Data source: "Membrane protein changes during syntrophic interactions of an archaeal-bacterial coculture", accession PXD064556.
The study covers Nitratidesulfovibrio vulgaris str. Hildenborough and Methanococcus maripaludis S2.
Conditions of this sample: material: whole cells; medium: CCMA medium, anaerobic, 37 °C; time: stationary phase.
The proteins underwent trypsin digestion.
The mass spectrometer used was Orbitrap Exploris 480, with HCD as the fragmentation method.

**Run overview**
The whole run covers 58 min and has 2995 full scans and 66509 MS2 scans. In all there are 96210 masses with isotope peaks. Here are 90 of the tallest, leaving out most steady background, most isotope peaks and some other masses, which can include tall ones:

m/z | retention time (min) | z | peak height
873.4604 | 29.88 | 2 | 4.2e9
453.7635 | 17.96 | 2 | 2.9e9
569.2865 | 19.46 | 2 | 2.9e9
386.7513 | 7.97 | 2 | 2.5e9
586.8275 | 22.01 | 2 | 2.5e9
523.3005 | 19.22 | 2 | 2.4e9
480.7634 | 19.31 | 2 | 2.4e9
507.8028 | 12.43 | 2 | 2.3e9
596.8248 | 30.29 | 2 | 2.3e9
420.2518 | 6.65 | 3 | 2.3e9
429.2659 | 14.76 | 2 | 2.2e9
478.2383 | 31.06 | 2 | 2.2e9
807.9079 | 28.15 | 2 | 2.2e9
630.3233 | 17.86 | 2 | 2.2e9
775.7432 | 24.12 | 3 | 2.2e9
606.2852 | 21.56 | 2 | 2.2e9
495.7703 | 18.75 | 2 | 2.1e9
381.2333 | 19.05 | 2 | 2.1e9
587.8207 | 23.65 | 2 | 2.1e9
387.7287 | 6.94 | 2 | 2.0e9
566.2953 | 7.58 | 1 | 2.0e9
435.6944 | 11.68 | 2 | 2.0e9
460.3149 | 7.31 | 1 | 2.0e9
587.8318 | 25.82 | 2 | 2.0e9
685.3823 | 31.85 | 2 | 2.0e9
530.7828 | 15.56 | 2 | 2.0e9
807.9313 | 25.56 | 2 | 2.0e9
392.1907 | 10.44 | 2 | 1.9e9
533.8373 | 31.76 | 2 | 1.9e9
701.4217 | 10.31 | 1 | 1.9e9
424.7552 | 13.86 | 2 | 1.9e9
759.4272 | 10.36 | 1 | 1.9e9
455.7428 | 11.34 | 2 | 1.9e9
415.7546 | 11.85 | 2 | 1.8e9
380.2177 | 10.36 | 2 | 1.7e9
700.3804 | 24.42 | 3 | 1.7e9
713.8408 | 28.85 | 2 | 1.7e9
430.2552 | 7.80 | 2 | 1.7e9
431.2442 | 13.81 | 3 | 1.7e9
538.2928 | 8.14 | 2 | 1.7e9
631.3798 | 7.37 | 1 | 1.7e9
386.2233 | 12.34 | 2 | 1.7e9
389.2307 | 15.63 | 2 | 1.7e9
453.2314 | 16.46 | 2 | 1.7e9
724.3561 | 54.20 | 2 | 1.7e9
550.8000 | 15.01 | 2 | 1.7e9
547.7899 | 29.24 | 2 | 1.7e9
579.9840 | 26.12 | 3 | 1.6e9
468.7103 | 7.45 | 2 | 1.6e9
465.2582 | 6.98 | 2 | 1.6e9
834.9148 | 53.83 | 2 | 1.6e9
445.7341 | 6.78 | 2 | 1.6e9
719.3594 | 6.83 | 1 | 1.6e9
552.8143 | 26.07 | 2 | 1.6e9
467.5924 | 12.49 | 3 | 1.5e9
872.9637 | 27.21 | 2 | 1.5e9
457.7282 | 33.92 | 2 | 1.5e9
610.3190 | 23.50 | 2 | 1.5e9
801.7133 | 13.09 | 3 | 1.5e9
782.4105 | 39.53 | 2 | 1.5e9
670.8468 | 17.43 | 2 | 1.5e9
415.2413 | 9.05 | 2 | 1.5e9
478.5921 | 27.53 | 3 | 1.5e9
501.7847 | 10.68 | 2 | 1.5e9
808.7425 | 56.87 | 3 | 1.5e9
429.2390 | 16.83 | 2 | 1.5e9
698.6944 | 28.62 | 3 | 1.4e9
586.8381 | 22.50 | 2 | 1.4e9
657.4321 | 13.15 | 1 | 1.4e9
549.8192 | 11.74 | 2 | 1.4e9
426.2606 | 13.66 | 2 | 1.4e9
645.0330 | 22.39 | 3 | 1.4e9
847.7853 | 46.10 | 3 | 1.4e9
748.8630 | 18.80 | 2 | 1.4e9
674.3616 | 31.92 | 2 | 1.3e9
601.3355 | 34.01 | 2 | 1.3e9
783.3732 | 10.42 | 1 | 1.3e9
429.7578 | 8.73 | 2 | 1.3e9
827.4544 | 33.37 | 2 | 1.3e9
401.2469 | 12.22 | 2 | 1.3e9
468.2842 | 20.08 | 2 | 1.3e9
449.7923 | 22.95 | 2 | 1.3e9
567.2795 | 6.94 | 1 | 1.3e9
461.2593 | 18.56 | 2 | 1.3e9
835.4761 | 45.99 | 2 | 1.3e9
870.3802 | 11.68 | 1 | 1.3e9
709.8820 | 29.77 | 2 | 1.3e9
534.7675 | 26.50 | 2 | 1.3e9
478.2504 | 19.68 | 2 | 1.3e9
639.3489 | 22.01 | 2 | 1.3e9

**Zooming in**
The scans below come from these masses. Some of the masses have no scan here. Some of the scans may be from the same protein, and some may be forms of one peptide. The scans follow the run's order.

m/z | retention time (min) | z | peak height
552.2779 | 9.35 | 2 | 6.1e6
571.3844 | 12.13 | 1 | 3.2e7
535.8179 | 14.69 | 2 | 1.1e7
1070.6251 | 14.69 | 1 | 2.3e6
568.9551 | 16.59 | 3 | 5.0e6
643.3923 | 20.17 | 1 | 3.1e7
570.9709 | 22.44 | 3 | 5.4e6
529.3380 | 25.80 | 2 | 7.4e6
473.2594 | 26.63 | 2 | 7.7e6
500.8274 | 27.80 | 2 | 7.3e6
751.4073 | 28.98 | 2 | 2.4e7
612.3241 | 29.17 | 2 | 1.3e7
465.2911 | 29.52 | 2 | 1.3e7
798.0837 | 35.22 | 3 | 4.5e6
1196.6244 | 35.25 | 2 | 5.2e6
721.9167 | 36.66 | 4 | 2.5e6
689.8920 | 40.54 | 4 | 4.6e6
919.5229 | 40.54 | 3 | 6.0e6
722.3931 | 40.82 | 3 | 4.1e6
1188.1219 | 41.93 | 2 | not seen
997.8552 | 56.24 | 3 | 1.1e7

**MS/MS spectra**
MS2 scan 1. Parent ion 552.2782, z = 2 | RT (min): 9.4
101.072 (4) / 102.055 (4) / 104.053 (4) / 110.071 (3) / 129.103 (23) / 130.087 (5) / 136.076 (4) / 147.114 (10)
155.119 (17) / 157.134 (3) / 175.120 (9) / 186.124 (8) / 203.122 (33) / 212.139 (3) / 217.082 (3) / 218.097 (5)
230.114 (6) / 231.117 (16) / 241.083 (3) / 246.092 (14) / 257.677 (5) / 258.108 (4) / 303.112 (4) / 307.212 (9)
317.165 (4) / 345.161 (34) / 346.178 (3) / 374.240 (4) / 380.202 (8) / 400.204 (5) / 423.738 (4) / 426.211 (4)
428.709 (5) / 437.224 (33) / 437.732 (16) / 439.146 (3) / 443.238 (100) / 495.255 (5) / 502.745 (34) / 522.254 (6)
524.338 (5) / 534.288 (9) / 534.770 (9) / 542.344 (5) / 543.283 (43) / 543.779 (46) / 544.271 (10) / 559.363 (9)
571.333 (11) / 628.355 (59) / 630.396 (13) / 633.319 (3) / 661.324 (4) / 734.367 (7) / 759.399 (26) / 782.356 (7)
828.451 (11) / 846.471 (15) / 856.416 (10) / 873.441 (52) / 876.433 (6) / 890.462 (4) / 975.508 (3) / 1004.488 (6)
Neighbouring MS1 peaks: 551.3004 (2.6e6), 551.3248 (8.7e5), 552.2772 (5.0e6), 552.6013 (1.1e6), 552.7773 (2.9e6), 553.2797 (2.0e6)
Labelled peaks: y1 +R 175.120, y5 443.238, y6 +K 571.333, y7 +G 628.355, y8 +M 759.399, y8^2 380.202, y9 +N 873.441, y9^2 437.224, y10 +M 1004.488, y10^2 502.745, b2 +VM 231.117, b3 +N 345.161, b6 +MGK 661.324, y5-17 426.211, y9-17 856.416, y9-17^2 428.709, a2 203.122, a3 317.165, int GK 186.124, int MN-28 218.097, int MN 246.092, int NMG 303.112, immonium M 104.053
Candidates, best first:
* VMNMGKPGGGR: very high, 99%

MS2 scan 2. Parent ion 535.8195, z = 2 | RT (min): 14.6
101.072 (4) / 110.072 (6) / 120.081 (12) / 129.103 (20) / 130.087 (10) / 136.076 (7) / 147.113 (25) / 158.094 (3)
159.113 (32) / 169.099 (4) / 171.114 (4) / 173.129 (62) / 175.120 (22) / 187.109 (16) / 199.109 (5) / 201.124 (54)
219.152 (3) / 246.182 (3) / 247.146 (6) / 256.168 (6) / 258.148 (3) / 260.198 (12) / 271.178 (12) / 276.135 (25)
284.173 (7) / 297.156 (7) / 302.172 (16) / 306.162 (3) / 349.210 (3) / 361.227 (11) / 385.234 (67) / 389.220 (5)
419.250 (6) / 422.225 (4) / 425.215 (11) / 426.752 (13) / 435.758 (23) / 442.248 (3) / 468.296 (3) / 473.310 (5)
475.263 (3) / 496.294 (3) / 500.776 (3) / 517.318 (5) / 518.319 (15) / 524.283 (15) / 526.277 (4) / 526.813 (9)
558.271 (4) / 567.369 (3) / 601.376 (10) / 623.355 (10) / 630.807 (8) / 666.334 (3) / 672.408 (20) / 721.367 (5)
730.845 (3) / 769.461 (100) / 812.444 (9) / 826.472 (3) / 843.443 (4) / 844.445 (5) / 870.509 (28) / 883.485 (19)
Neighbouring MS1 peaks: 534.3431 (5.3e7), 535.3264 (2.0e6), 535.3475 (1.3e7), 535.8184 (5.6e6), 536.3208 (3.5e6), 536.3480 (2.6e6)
Labelled peaks: y1 +K 147.113, y2 +V 246.182, y4 +QV 473.310, y5 +Q 601.376, y6 +A 672.408, y7 +P 769.461, y7^2 385.234, y8 +T 870.509, y8^2 435.758, b2 +SL 201.124, b3 +T 302.172, y1-18 129.103, y1-17 130.087, y8-18^2 426.752, a2 173.129, parent-18^2 526.813, int PA 169.099, int TP-28 171.114, int TP 199.109, int PAQ 297.156, int PAQQ 425.215, int PAQQV 524.283, int PAQQVV 623.355, immonium Q 101.072
Candidates, best first:
* SLTPAQQVVK: very high, 99%
Probably co-isolated: SVAGGMVAIHK/2 at m/z 535.29, with b2 187.109, b3 258.148, y2 284.173, y4 468.296, y8 812.444, y9 883.485

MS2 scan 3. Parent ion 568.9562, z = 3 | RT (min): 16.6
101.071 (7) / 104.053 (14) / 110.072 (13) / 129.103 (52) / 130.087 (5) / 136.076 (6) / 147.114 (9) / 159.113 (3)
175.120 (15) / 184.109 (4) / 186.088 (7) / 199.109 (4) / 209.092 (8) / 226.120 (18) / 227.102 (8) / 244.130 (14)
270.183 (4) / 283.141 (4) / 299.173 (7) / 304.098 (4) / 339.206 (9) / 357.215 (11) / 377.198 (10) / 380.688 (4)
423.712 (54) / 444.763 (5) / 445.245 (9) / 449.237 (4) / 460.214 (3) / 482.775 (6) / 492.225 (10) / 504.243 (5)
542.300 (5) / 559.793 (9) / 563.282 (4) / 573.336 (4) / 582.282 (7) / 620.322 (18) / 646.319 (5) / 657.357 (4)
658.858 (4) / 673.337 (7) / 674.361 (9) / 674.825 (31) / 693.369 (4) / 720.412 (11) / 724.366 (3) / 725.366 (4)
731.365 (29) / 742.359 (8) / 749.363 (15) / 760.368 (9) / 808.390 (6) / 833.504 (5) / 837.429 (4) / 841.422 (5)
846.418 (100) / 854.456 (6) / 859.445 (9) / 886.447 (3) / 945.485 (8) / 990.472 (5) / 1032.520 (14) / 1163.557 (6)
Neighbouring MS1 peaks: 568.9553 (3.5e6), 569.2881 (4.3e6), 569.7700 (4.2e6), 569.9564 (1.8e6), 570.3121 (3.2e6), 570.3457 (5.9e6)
Labelled peaks: y1 +R 175.120, y3 +MA 377.198, y4 +D 492.225, y5 +K 620.322, y6 +E 749.363, y7 +P 846.418, y7^2 423.712, y8 +V 945.485, y9 +S 1032.520, y10 +M 1163.557, y10^2 582.282, y11^2 +Q 646.319, y12^2 +G 674.825, y13^2 +L 731.365, b2 +DK 244.130, b3 +L 357.215, b5 +GQ 542.300, b6 +M 673.337, b7 +S 760.368, b7^2 380.688, b8 +V 859.445, b2-18 226.120, b2-17 227.102, b3-18 339.206, b4-17^2 199.109, b7-18 742.359, b8-18 841.422, parent-17^3 563.282, int GQ 186.088, int LGQ 299.173, immonium Q 101.071, immonium M 104.053
Candidates, best first:
* DKLGQMSVPEKDMAR: very high, 99%

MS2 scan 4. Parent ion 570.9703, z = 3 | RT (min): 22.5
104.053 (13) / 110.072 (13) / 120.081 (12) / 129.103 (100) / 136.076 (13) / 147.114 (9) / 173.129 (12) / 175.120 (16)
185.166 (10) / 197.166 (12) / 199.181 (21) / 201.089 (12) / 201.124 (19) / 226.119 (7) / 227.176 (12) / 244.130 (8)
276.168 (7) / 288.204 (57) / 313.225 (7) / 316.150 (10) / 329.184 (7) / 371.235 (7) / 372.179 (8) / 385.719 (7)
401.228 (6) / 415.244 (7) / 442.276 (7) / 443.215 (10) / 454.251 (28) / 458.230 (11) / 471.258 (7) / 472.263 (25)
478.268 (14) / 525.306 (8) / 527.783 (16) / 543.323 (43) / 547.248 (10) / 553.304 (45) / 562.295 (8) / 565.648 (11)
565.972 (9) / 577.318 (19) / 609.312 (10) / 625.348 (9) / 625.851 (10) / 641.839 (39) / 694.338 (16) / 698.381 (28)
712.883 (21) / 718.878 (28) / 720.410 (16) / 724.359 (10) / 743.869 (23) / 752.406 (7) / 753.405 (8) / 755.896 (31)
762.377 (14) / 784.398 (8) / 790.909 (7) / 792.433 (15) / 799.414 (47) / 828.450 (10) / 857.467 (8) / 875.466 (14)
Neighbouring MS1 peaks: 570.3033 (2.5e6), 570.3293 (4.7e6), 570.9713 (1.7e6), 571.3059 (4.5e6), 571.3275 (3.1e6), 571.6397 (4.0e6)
Labelled peaks: y1 +R 175.120, y7^2 385.719, y8^2 +H 454.251, y9^2 +F 527.783, y10^2 +V 577.318, y11^2 +E 641.839, y12^2 +I 698.381, y13^2 +D 755.896, y14^2 +S 799.414, b2 +LS 201.124, b3 +D 316.150, y7-17 753.405, a2 173.129, immonium H 110.072, immonium F 120.081
Candidates, best first:
* LSDIEVFHPDRVAGR: very high, 99%

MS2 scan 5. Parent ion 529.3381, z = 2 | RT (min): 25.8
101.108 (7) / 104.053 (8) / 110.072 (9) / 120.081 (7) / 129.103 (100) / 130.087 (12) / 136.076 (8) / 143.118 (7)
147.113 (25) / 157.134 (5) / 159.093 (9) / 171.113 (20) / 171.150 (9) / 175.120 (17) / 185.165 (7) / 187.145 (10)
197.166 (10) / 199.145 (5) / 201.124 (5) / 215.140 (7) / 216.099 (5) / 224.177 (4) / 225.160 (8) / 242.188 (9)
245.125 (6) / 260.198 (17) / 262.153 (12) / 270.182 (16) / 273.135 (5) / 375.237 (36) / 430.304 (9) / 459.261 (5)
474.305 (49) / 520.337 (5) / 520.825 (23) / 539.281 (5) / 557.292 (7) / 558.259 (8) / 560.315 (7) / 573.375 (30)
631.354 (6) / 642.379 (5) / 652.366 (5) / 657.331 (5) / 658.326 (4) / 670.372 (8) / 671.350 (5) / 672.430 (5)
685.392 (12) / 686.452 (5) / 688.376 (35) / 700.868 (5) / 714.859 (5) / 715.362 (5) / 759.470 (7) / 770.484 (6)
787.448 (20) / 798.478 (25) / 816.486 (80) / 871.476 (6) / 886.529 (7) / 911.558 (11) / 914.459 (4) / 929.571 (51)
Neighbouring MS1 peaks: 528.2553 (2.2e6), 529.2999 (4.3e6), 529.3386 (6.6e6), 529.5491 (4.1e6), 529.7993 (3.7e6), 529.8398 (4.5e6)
Labelled peaks: y1 +K 147.113, y2 +L 260.198, y4 +GI 430.304, y6 +LE 672.430, y7 +S 759.470, y8 +G 816.486, y9 +L 929.571, b2 +KL 242.188, b7 685.392, b8 +I 798.478, b9 +L 911.558, y1-18 129.103, y1-17 130.087, b2-18 224.177, b2-17 225.160, a1 101.108, a8 770.484, parent-18^2 520.337, parent-17^2 520.825
Candidates, best first:
* KLGSLEGILK: very high, 99%
Probably co-isolated: ITNWKEVGGKDEAIVVISR/4 at m/z 529.30, with y1 175.120, b2 215.140, y2 262.153, y3 375.237, y4 474.305, y5 573.375, b7 871.476

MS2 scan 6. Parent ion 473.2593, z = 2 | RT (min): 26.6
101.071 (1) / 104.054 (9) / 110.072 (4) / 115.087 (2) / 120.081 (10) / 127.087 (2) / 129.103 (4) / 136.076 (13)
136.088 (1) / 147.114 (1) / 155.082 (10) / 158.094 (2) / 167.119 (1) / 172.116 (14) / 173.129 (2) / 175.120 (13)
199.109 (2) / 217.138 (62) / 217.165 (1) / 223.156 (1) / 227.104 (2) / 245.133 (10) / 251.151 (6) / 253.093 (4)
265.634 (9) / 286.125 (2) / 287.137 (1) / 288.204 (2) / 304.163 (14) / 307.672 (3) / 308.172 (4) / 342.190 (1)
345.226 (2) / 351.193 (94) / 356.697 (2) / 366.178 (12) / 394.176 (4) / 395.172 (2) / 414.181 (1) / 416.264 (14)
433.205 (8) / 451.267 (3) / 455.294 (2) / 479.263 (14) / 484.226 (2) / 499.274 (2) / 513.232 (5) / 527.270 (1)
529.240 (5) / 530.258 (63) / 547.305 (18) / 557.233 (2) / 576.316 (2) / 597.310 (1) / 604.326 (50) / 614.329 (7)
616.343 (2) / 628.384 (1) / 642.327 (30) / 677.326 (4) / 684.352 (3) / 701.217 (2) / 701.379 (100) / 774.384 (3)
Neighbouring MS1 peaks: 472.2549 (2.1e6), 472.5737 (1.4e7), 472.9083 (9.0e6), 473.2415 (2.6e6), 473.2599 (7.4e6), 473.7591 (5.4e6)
Labelled peaks: y1 +R 175.120, y2 +L 288.204, y4 +GA 416.264, y5 +M 547.305, y6 +G 604.326, y7 +P 701.379, y7^2 351.193, b2 +MI 245.133, y1-17 158.094, y7-17 684.352, a2 217.138, int PG-28 127.087, int PG 155.082, int PGM 286.125, int PGMGA 414.181, int PGMGAL 527.270, immonium M 104.054
Candidates, best first:
* MIPGMGALR: very high, 99%
Probably co-isolated: LHDLYPFPEER/3 at m/z 472.57, with b2 251.151, y2 304.163, b3 366.178, y3 433.205, b4 479.263, y4 530.258, b5 642.327, y5 677.326, y6 774.384

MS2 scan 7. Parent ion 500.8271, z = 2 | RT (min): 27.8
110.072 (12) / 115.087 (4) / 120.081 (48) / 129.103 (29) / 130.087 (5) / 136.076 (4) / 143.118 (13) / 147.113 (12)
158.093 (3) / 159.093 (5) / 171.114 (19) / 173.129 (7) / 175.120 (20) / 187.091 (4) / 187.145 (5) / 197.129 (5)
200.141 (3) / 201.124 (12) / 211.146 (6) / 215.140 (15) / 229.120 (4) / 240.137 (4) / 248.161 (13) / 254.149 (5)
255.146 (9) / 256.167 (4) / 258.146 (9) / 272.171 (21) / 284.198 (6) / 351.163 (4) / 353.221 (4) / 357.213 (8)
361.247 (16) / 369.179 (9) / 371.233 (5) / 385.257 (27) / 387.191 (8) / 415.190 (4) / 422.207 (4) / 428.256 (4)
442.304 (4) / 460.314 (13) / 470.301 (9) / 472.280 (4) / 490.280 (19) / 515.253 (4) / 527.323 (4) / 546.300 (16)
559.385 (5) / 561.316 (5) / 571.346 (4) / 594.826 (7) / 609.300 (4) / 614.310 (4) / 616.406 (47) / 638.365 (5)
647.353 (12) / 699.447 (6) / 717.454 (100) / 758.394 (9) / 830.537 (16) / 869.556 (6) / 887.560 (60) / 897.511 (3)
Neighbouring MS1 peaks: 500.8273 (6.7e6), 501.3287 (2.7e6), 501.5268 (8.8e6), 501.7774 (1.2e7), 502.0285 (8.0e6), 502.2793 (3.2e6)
Labelled peaks: y1 +K 147.113, y2 +T 248.161, y3 +L 361.247, y4 +V 460.314, y5 +V 559.385, y6 +G 616.406, y7 +T 717.454, y8 +I 830.537, y9 +G 887.560, b2 +LG 171.114, b3 +I 284.198, y1-18 129.103, y1-17 130.087, y4-18 442.304, y7-18 699.447, y9-18 869.556, a2 143.118, int IT-28 187.145, int IT-18 197.129, int IT 215.140, int TGV-18 240.137, int GVV 256.167, int TGV 258.146, int TGVV 357.213, int ITGV 371.233
Candidates, best first:
* LGITGVVLTK: very high, 99%

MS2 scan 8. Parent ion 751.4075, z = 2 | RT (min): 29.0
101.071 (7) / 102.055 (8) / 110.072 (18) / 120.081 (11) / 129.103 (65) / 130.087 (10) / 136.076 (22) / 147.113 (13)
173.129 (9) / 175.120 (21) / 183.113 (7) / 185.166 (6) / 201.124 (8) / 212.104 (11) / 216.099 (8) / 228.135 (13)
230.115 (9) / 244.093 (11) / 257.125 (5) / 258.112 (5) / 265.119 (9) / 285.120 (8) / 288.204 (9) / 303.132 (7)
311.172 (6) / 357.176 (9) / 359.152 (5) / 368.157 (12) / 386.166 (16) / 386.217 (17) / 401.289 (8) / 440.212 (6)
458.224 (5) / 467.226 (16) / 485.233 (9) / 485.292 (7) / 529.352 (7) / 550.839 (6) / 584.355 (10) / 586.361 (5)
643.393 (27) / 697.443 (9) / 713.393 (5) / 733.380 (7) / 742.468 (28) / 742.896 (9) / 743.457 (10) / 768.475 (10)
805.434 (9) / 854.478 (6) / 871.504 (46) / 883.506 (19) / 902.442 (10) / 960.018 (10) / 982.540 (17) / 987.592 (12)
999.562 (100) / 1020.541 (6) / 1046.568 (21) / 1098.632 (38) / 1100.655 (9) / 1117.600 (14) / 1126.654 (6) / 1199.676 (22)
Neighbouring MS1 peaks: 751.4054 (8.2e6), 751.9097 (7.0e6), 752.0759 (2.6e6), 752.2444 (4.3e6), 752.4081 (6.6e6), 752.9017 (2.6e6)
Labelled peaks: y1 +R 175.120, y2 +L 288.204, y3 +L 401.289, y4 +Q 529.352, y5 +N 643.393, y6 +V 742.468, y7 +E 871.504, y8 +Q 999.562, y9 +V 1098.632, y10 +T 1199.676, b4 303.132, y7-17 854.478, y8-17 982.540, b4-18 285.120, b5-18 386.166, b6-18 485.233, parent-17^2 742.896, int TV-28 173.129, int TV-18 183.113, int TV 201.124, int VQ 228.135, int QE-28 230.115, int QE 258.112, int VQE 357.176, int TVQE 458.224, immonium Q 101.071, immonium E 102.055
Candidates, best first:
* GSGTTVQEVNQLLR: very high, 99%

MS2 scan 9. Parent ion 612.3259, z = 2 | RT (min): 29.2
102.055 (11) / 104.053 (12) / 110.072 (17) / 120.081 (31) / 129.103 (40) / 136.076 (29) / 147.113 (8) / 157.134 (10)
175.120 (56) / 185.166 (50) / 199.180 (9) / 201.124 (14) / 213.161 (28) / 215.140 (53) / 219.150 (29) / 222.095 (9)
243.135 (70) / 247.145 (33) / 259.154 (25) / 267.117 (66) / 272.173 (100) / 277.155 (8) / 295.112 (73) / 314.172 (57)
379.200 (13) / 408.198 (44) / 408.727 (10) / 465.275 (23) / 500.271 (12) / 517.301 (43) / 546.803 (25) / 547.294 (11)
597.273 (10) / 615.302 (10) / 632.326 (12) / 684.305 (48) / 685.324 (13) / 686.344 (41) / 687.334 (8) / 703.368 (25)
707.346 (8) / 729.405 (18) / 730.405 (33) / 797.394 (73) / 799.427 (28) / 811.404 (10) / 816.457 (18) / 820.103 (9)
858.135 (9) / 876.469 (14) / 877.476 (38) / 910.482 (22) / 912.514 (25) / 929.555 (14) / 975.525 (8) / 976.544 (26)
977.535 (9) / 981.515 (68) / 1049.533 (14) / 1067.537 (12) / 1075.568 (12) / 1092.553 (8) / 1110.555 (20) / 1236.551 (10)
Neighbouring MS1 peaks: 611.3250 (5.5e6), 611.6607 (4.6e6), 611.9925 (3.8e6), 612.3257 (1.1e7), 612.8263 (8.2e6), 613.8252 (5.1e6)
Labelled peaks: y1 +K 147.113, y3 +TM 379.200, y5 +SM 597.273, y6 +S 684.305, y7 +I 797.394, y8 +I 910.482, y9 +A 981.515, y10 +E 1110.555, b2 +IE 243.135, b3 +A 314.172, y1-18 129.103, y10-18 1092.553, a2 215.140, immonium E 102.055, immonium M 104.053
Candidates, best first:
* IEAIISSMTMK: very high, 99%
Probably co-isolated: MYLIADWRR/2 at m/z 612.32, with y1 175.120, b2 295.112, b3 408.198, y3 517.301, y4 632.326, y5 703.368, b6 707.346, b8 1049.533

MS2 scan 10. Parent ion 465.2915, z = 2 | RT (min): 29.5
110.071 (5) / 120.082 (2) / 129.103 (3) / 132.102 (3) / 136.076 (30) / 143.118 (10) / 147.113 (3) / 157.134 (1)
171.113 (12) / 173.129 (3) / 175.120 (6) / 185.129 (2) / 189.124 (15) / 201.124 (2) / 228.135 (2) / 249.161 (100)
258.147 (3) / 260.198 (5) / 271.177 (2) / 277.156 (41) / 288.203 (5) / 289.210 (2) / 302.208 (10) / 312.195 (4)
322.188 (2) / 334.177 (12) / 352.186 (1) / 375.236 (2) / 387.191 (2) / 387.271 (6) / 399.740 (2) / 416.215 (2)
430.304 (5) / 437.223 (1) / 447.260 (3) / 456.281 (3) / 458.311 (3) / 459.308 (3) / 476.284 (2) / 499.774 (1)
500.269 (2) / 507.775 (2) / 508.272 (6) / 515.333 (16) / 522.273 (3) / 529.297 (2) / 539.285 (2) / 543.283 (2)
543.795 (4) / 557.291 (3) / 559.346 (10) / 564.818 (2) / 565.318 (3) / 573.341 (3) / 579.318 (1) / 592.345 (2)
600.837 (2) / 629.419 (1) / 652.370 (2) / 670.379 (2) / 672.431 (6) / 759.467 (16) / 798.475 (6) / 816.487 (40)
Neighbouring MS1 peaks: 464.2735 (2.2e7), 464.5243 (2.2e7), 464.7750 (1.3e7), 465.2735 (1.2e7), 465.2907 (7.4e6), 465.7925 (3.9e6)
Against scan 5, this peptide measures about 128.09 Da lighter. Recurring here: scan 5's y1, y2, y4, y6, y7 and y8. Shifted by that mass: that scan's b7 to 557.291 (b6 here), b8 to 670.379 (b7 here).
Labelled peaks: y1 +K 147.113, y2 +L 260.198, y4 +GI 430.304, y5 +E 559.346, y6 +L 672.431, y7 +S 759.467, y8 +G 816.487, b2 +LG 171.113, b3 +S 258.147, b5 +LE 500.269, b6 +G 557.291, b7 +I 670.379, y1-18 129.103, y8-18 798.475, y8-18^2 399.740, b6-18 539.285, b7-18 652.370, a2 143.118, a6 529.297, parent-18^2 456.281, int GSLE 387.191
Candidates, best first:
* LGSLEGILK: very high, 99%
Probably co-isolated: LAHSGKYDGIIALGAVIR/4 at m/z 464.27, with y1 175.120, b2 185.129, y2 288.203, b3 322.188, y3 387.271, y4 458.311, y5 515.333

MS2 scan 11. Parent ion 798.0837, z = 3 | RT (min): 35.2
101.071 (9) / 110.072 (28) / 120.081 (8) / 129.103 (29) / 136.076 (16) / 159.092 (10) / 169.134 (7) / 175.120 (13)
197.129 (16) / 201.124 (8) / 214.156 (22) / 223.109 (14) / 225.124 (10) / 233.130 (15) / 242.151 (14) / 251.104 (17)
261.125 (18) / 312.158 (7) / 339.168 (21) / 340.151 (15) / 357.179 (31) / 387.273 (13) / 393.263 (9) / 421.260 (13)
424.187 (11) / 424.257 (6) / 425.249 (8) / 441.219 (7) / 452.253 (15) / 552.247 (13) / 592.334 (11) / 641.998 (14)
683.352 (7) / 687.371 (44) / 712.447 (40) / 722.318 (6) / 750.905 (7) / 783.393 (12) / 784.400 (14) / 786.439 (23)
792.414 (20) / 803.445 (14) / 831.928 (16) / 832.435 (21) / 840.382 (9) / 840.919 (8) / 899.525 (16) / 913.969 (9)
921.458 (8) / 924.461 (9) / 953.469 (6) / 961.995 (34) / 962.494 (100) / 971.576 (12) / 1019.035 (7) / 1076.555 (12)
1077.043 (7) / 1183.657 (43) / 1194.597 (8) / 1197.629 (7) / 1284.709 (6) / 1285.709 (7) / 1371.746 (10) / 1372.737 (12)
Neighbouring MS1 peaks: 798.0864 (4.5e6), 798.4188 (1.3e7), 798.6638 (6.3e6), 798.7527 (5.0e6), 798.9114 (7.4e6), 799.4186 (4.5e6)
Labelled peaks: y1 +R 175.120, y3 +IV 387.273, y6 +PLD 712.447, y8 +MK 971.576, y10 +PD 1183.657, y10^2 592.334, y11 +T 1284.709, y12 +S 1371.746, y14^2 +YQ 831.928, y16^2 +PY 961.995, b2 +QL 242.151, b3 +D 357.179, b2-17 225.124, b3-18 339.168, b3-17 340.151, b4-18 452.253, a1 101.071, a2 214.156, parent-17^3 792.414, int PYY 424.187, int PYYQ 552.247, immonium Y 136.076, y14^2 iso1 832.435, y11 iso1 1285.709
Candidates, best first:
* QLDIPYYQSTPDMKPLDIVR: very high, 99%
Probably co-isolated: AVLHPVDAPPAEWKNPLDAFTHTLEHER/4 at m/z 798.41, with b4 421.260, y3 441.219, y5 683.352, y6 784.400, b8 803.445, y7 921.458, b12 1197.629

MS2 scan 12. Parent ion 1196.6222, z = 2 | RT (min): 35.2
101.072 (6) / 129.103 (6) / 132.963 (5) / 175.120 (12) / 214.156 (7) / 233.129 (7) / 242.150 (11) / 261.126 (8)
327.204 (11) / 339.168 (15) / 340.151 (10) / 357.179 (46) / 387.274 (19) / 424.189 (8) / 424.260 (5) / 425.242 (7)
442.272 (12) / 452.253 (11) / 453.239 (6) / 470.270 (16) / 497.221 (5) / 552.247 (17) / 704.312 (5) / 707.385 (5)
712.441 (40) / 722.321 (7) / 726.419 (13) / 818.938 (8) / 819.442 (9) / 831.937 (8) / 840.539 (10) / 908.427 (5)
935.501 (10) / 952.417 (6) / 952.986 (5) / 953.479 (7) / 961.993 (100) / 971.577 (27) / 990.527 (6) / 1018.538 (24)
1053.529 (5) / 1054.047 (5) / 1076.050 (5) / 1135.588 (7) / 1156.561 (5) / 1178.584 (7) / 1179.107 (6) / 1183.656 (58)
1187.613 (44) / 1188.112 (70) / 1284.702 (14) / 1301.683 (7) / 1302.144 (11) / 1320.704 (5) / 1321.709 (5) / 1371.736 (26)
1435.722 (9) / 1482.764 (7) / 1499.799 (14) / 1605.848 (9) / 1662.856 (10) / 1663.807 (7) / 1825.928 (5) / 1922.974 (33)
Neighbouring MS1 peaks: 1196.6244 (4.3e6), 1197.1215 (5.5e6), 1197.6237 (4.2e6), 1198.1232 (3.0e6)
The same neutral mass as scan 11, in a different charge state and at about the same time. Recurring here: that scan's y3, y6, y8, y10, y11, y12, y14^2 and y16^2.
Labelled peaks: y1 +R 175.120, y3 +IV 387.274, y6 +PLD 712.441, y7 +K 840.539, y8 +M 971.577, y10 +PD 1183.656, y11 +T 1284.702, y12 +S 1371.736, y13 +Q 1499.799, y14 +Y 1662.856, y14^2 831.937, y15 +Y 1825.928, y16 +P 1922.974, y16^2 961.993, y17^2 +I 1018.538, y18^2 +D 1076.050, b2 +QL 242.150, b3 +D 357.179, b4 +I 470.270, y13-17 1482.764, y16-18^2 952.986, y16-17^2 953.479, b3-18 339.168, b3-17 340.151, b4-18 452.253, b4-17 453.239, a1 101.072, a2 214.156, a4 442.272, parent-18^2 1187.613, parent-17^2 1188.112, int PY-28 233.129, int PY 261.126, int PYY 424.189, int PYYQ 552.247
Candidates, best first:
* QLDIPYYQSTPDMKPLDIVR: very high, 99%
Probably co-isolated: VVQMAEGAGIDGQTVLDNTFVAR/2 at m/z 1196.11, with b3 327.204, y6 707.385, y8 935.501, y12 1320.704, y13 1435.722

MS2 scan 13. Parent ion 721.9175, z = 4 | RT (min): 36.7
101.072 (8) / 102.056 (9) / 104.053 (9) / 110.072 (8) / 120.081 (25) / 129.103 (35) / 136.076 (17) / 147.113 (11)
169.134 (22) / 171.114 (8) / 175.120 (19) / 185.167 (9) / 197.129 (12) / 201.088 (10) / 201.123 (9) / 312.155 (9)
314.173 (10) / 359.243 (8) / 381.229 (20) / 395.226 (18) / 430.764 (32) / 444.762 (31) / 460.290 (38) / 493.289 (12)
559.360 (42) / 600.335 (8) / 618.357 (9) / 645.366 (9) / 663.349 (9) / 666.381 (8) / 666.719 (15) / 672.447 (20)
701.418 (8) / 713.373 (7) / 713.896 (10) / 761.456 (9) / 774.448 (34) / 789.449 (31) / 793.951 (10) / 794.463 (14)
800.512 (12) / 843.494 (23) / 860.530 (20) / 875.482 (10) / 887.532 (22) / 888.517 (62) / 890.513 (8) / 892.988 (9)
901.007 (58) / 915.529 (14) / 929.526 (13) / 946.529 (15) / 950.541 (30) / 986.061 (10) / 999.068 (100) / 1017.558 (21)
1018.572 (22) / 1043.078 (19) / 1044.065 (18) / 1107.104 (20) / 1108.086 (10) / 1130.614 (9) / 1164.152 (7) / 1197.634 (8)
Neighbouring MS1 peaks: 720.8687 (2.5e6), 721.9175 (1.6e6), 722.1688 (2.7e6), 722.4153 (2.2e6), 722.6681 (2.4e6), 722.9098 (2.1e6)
Labelled peaks: y1 +R 175.120, y3 +LA 359.243, y4 +T 460.290, y5 +V 559.360, y6 +L 672.447, y8 +DQ 915.529, y14^2 793.951, y15^2 +V 843.494, y16^2 +D 901.007, y17^2 +V 950.541, y18^2 +P 999.068, y18^3 666.381, b6 789.449, b6^2 395.226, b7 +V 888.517, b7^2 444.762, b8^2 +P 493.289, b10^2 +VD 600.335, b18^2 1043.078, b19^2 +Q 1107.104, a6 761.456, int VP-28 169.134, int VP 197.129, int VT 201.123, int PVD 312.155, int VDV 314.173, immonium Q 101.072, immonium M 104.053, immonium Y 136.076, y18^3 iso1 666.719
Candidates, best first:
* KMRPYLVPVDVYRPAAIDQLVTLAR: very high, 99%

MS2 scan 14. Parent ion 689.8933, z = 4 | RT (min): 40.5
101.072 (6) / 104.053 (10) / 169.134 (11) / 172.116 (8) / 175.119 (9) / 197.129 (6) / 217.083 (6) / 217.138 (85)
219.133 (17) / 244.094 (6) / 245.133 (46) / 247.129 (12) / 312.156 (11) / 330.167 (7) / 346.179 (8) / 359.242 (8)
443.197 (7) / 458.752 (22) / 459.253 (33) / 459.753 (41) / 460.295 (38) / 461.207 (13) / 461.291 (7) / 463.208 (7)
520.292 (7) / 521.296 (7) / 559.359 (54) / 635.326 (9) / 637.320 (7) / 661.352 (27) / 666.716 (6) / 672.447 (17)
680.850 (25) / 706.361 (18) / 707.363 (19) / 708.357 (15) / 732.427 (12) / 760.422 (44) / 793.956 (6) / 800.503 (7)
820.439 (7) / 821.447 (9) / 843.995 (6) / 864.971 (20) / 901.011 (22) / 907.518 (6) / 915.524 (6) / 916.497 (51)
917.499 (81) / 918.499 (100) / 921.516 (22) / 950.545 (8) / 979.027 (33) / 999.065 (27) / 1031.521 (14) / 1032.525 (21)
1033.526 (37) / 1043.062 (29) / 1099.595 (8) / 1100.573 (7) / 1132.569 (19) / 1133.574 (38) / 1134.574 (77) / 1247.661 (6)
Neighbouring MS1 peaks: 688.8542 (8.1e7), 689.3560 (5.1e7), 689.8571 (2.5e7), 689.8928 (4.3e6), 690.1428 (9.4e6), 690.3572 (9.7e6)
Compared with scan 13, this peptide measures about 128.10 Da lighter. The peaks in common include scan 13's y4, y5, y6, y8, y14^2, y16^2, y17^2 and y18^2. Moved by the same mass, divided by the ion's charge: that scan's b6 to 661.352 (b5 here), b7 to 760.422 (b6 here), b18^2 to 979.027 (b17^2 here), b19^2 to 1043.062 (b18^2 here).
Labelled peaks: y1 +R 175.119, y3 +LA 359.242, y4 +T 460.295, y5 +V 559.359, y6 +L 672.447, y7 +Q 800.503, y8 +D 915.524, y14^2 793.956, y16^2 +DV 901.011, y17^2 +V 950.545, y18^2 +P 999.065, b5 661.352, b6 +V 760.422, b15^2 864.971, b16^2 +I 921.516, b17^2 +D 979.027, b18^2 +Q 1043.062, b19^2 +L 1099.595, b14-18^2 820.439, b22-17^2 1247.661, a6 732.427, int PVD 312.156, immonium Q 101.072, immonium M 104.053
Candidates, best first:
* MRPYLVPVDVYRPAAIDQLVTLAR: very high, 99%
Probably co-isolated: MLTDPIADMLTR/2 at m/z 688.85, with b2 245.133, b3 346.179, b4 461.207, y4 520.292, y5 635.326, y6 706.361, y8 916.497, y9 1031.521, y10 1132.569

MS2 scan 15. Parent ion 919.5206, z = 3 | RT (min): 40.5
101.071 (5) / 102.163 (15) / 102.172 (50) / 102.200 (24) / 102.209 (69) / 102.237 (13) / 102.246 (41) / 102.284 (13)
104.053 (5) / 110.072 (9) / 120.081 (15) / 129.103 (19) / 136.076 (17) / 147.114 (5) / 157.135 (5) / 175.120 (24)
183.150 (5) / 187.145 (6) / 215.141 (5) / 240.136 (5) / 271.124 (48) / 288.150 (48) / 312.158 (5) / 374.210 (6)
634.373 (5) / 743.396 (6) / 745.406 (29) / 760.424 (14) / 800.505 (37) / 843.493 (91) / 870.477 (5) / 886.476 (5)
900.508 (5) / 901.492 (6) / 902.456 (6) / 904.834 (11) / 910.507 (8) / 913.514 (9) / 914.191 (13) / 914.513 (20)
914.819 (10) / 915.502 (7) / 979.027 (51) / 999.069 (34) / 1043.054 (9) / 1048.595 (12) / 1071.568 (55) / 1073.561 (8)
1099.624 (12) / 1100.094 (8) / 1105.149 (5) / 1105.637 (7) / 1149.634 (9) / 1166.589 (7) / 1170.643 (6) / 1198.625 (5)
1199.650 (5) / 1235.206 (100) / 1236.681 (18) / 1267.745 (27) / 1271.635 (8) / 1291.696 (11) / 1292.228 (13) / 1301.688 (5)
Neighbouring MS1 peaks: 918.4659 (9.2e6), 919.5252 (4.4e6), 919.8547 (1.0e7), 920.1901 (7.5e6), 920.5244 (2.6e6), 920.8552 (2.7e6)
The same neutral mass as scan 14, in a different charge state and at about the same time. Recurring here: that scan's b6, b17^2, b18^2, y1, y7 and y18^2.
Labelled peaks: y1 +R 175.120, y7 800.505, y12 1267.745, y12^2 634.373, y15^2 +VYR 843.493, y18^2 +PVD 999.069, y19^2 +V 1048.595, y20^2 +L 1105.149, y22^2 +PY 1235.206, b2 +MR 288.150, b6 760.424, b9 +PVD 1071.568, b10 +V 1170.643, b12^2 +YR 745.406, b17^2 979.027, b18^2 +Q 1043.054, b21^2 +LVT 1199.650, b2-17 271.124, b6-17 743.396, parent-18^3 913.514, int TL-28 187.145, int TL 215.141, int PAA 240.136, int PVD 312.158, int PYL 374.210, immonium Q 101.071, immonium M 104.053, immonium Y 136.076
Candidates, best first:
* MRPYLVPVDVYRPAAIDQLVTLAR: high, 90%

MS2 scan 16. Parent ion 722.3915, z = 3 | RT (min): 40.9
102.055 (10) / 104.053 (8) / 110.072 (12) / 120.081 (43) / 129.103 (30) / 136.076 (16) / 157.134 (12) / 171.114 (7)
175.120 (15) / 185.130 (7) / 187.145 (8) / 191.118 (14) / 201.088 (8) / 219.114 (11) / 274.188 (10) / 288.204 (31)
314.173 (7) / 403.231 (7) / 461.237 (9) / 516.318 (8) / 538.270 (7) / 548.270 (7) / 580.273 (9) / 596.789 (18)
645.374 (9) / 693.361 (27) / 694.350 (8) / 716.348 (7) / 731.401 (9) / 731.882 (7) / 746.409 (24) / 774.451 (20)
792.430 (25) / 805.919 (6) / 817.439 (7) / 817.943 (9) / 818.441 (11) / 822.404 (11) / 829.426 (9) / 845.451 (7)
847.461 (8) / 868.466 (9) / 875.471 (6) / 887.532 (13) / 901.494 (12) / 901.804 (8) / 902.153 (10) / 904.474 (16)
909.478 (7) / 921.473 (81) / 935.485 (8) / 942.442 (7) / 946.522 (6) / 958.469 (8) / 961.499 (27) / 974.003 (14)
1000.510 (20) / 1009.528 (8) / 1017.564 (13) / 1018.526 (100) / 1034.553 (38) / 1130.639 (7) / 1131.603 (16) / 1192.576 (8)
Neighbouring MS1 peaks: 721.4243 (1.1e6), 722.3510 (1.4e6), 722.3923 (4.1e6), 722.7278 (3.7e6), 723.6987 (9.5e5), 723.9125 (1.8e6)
Labelled peaks: y1 +R 175.120, y2 +L 288.204, y3 +D 403.231, y4 +L 516.318, y6 +TE 746.409, y7 +T 847.461, y8 +G 904.474, y9 +G 961.499, y10 +G 1018.526, y11 +L 1131.603, b5 580.273, b6 +L 693.361, b7 +V 792.430, b8 +E 921.473, b8^2 461.237, b9 +L 1034.553, y5-18^2 314.173, y10-18 1000.510, int LG 171.114, immonium E 102.055, immonium H 110.072
Candidates, best first:
* VVHDELVELLGGGTTELDLR: very high, 99%

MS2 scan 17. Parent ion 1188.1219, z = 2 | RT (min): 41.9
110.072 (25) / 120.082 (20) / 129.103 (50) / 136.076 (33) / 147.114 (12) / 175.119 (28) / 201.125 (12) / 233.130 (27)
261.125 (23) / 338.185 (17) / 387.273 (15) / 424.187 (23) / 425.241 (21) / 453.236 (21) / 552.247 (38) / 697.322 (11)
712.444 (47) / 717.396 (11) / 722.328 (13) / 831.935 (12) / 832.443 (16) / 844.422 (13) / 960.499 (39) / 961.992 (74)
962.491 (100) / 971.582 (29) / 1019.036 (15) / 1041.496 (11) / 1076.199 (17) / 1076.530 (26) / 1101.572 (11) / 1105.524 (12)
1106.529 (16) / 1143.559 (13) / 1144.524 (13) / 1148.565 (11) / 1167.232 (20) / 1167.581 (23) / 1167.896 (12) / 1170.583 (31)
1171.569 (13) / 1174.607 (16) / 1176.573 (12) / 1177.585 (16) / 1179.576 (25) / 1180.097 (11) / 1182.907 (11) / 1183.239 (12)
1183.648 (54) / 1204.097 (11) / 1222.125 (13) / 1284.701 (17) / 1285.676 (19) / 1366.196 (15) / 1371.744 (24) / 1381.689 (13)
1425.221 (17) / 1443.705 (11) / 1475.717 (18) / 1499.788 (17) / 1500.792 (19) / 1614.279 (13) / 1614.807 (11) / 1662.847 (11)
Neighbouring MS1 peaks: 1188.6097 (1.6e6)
Relative to scan 11, this peptide measures about 17.00 Da lighter. Shared peaks include scan 11's y3, y6, y8, y10, y11, y12, y14^2 and y16^2.
Labelled peaks: y1 +R 175.119, y3 +IV 387.273, y6 +PLD 712.444, y8 +MK 971.582, y10 +PD 1183.648, y11 +T 1284.701, y12 +S 1371.744, y13 +Q 1499.788, y14 +Y 1662.847, y14^2 831.935, y16^2 +PY 961.992, b4 453.236, a4 425.241, parent-17^2 1179.576, int PYY 424.187, int PYYQ 552.247, immonium Y 136.076, y14^2 iso1 832.443, y16^2 iso1 962.491, y13 iso1 1500.792
Candidates, best first:
* [-17.0265]-QLDIPYYQSTPDMKPLDIVR: high, 90%

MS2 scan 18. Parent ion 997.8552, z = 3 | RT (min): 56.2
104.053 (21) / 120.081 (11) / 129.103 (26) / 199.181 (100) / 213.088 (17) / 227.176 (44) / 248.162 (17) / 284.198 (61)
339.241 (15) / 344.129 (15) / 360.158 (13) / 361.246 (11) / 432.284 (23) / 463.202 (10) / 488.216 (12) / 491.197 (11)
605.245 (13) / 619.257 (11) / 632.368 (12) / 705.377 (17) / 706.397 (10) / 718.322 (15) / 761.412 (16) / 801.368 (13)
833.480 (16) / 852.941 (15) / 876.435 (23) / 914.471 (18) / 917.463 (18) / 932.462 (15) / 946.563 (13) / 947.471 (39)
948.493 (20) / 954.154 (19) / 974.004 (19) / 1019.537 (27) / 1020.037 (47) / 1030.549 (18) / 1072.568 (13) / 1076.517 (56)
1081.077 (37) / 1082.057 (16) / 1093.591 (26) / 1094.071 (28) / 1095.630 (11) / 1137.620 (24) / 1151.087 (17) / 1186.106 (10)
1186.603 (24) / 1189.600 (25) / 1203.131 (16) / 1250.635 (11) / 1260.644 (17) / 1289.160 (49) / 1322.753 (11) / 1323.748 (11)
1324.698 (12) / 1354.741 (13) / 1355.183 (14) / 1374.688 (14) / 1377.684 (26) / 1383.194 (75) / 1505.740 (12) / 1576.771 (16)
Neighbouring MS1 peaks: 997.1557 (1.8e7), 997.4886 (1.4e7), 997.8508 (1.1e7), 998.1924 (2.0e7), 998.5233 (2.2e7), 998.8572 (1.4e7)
Labelled peaks: y2 +TK 248.162, y3 +L 361.246, y4 +A 432.284, y6 +AE 632.368, y7 +E 761.412, y8 +D 876.435, y9 +A 947.471, y10 +E 1076.517, y11 +I 1189.600, y13 +ST 1377.684, y14 +Q 1505.740, y15 +A 1576.771, y16^2 +K 852.941, y17^2 +E 917.463, y18^2 +I 974.004, y19^2 +L 1030.549, y20^2 +T 1081.077, y21^2 +L 1137.620, y22^2 +M 1203.131, y23^2 +D 1260.644, y24^2 +G 1289.160, y26^2 +GM 1383.194, b2 +IL 227.176, b3 +G 284.198, b9 932.462, y1-18 129.103, y20-17^2 1072.568, y26-17^2 1374.688, a2 199.181, int DML 360.158, immonium M 104.053
Candidates, best first:
* ILGMGDMLTLIEKAQSTIEADEAEALTK: very high, 99%
Probably co-isolated: MPDFQADFPDATSMLDLFLKVNSVMR/3 at m/z 996.82, with b3 344.129, b4 491.197, b5 619.257, y6 705.377

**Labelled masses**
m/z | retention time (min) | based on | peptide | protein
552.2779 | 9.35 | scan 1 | VMNMGKPGGGR | ffh
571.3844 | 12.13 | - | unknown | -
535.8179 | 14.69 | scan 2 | SLTPAQQVVK | ffh
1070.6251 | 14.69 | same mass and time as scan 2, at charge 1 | SLTPAQQVVK | ffh
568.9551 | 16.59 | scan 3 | DKLGQMSVPEKDMAR | ffh
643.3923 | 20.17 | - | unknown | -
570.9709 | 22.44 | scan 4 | LSDIEVFHPDRVAGR | ffh
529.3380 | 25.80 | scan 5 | KLGSLEGILK | ffh
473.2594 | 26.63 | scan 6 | MIPGMGALR | ffh
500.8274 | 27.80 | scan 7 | LGITGVVLTK | ffh
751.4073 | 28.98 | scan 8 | GSGTTVQEVNQLLR | ffh
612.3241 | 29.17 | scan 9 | IEAIISSMTMK | ffh
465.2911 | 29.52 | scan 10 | LGSLEGILK | ffh
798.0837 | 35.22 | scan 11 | QLDIPYYQSTPDMKPLDIVR | ffh
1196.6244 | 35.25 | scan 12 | QLDIPYYQSTPDMKPLDIVR | ffh
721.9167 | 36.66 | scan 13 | KMRPYLVPVDVYRPAAIDQLVTLAR | ffh
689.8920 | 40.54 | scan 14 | MRPYLVPVDVYRPAAIDQLVTLAR | ffh
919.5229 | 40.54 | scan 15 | MRPYLVPVDVYRPAAIDQLVTLAR | ffh
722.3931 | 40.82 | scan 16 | VVHDELVELLGGGTTELDLR | ffh
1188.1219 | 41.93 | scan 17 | [-17.0265]-QLDIPYYQSTPDMKPLDIVR | ffh
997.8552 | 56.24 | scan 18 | ILGMGDMLTLIEKAQSTIEADEAEALTK | ffh

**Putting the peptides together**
- Scans 1, 2, 3, 4, 5, 6, 7, 8, 9, 10, 11, 12, 13, 14, 15, 16, 17 and 18: 15 peptides of Signal recognition particle protein (ffh, Q72DT9, Nitratidesulfovibrio vulgaris). These scans cover residues 67-96, 128-172, 239-248, 278-320, 341-385, 404-417 and 429-439 of its 508 residues.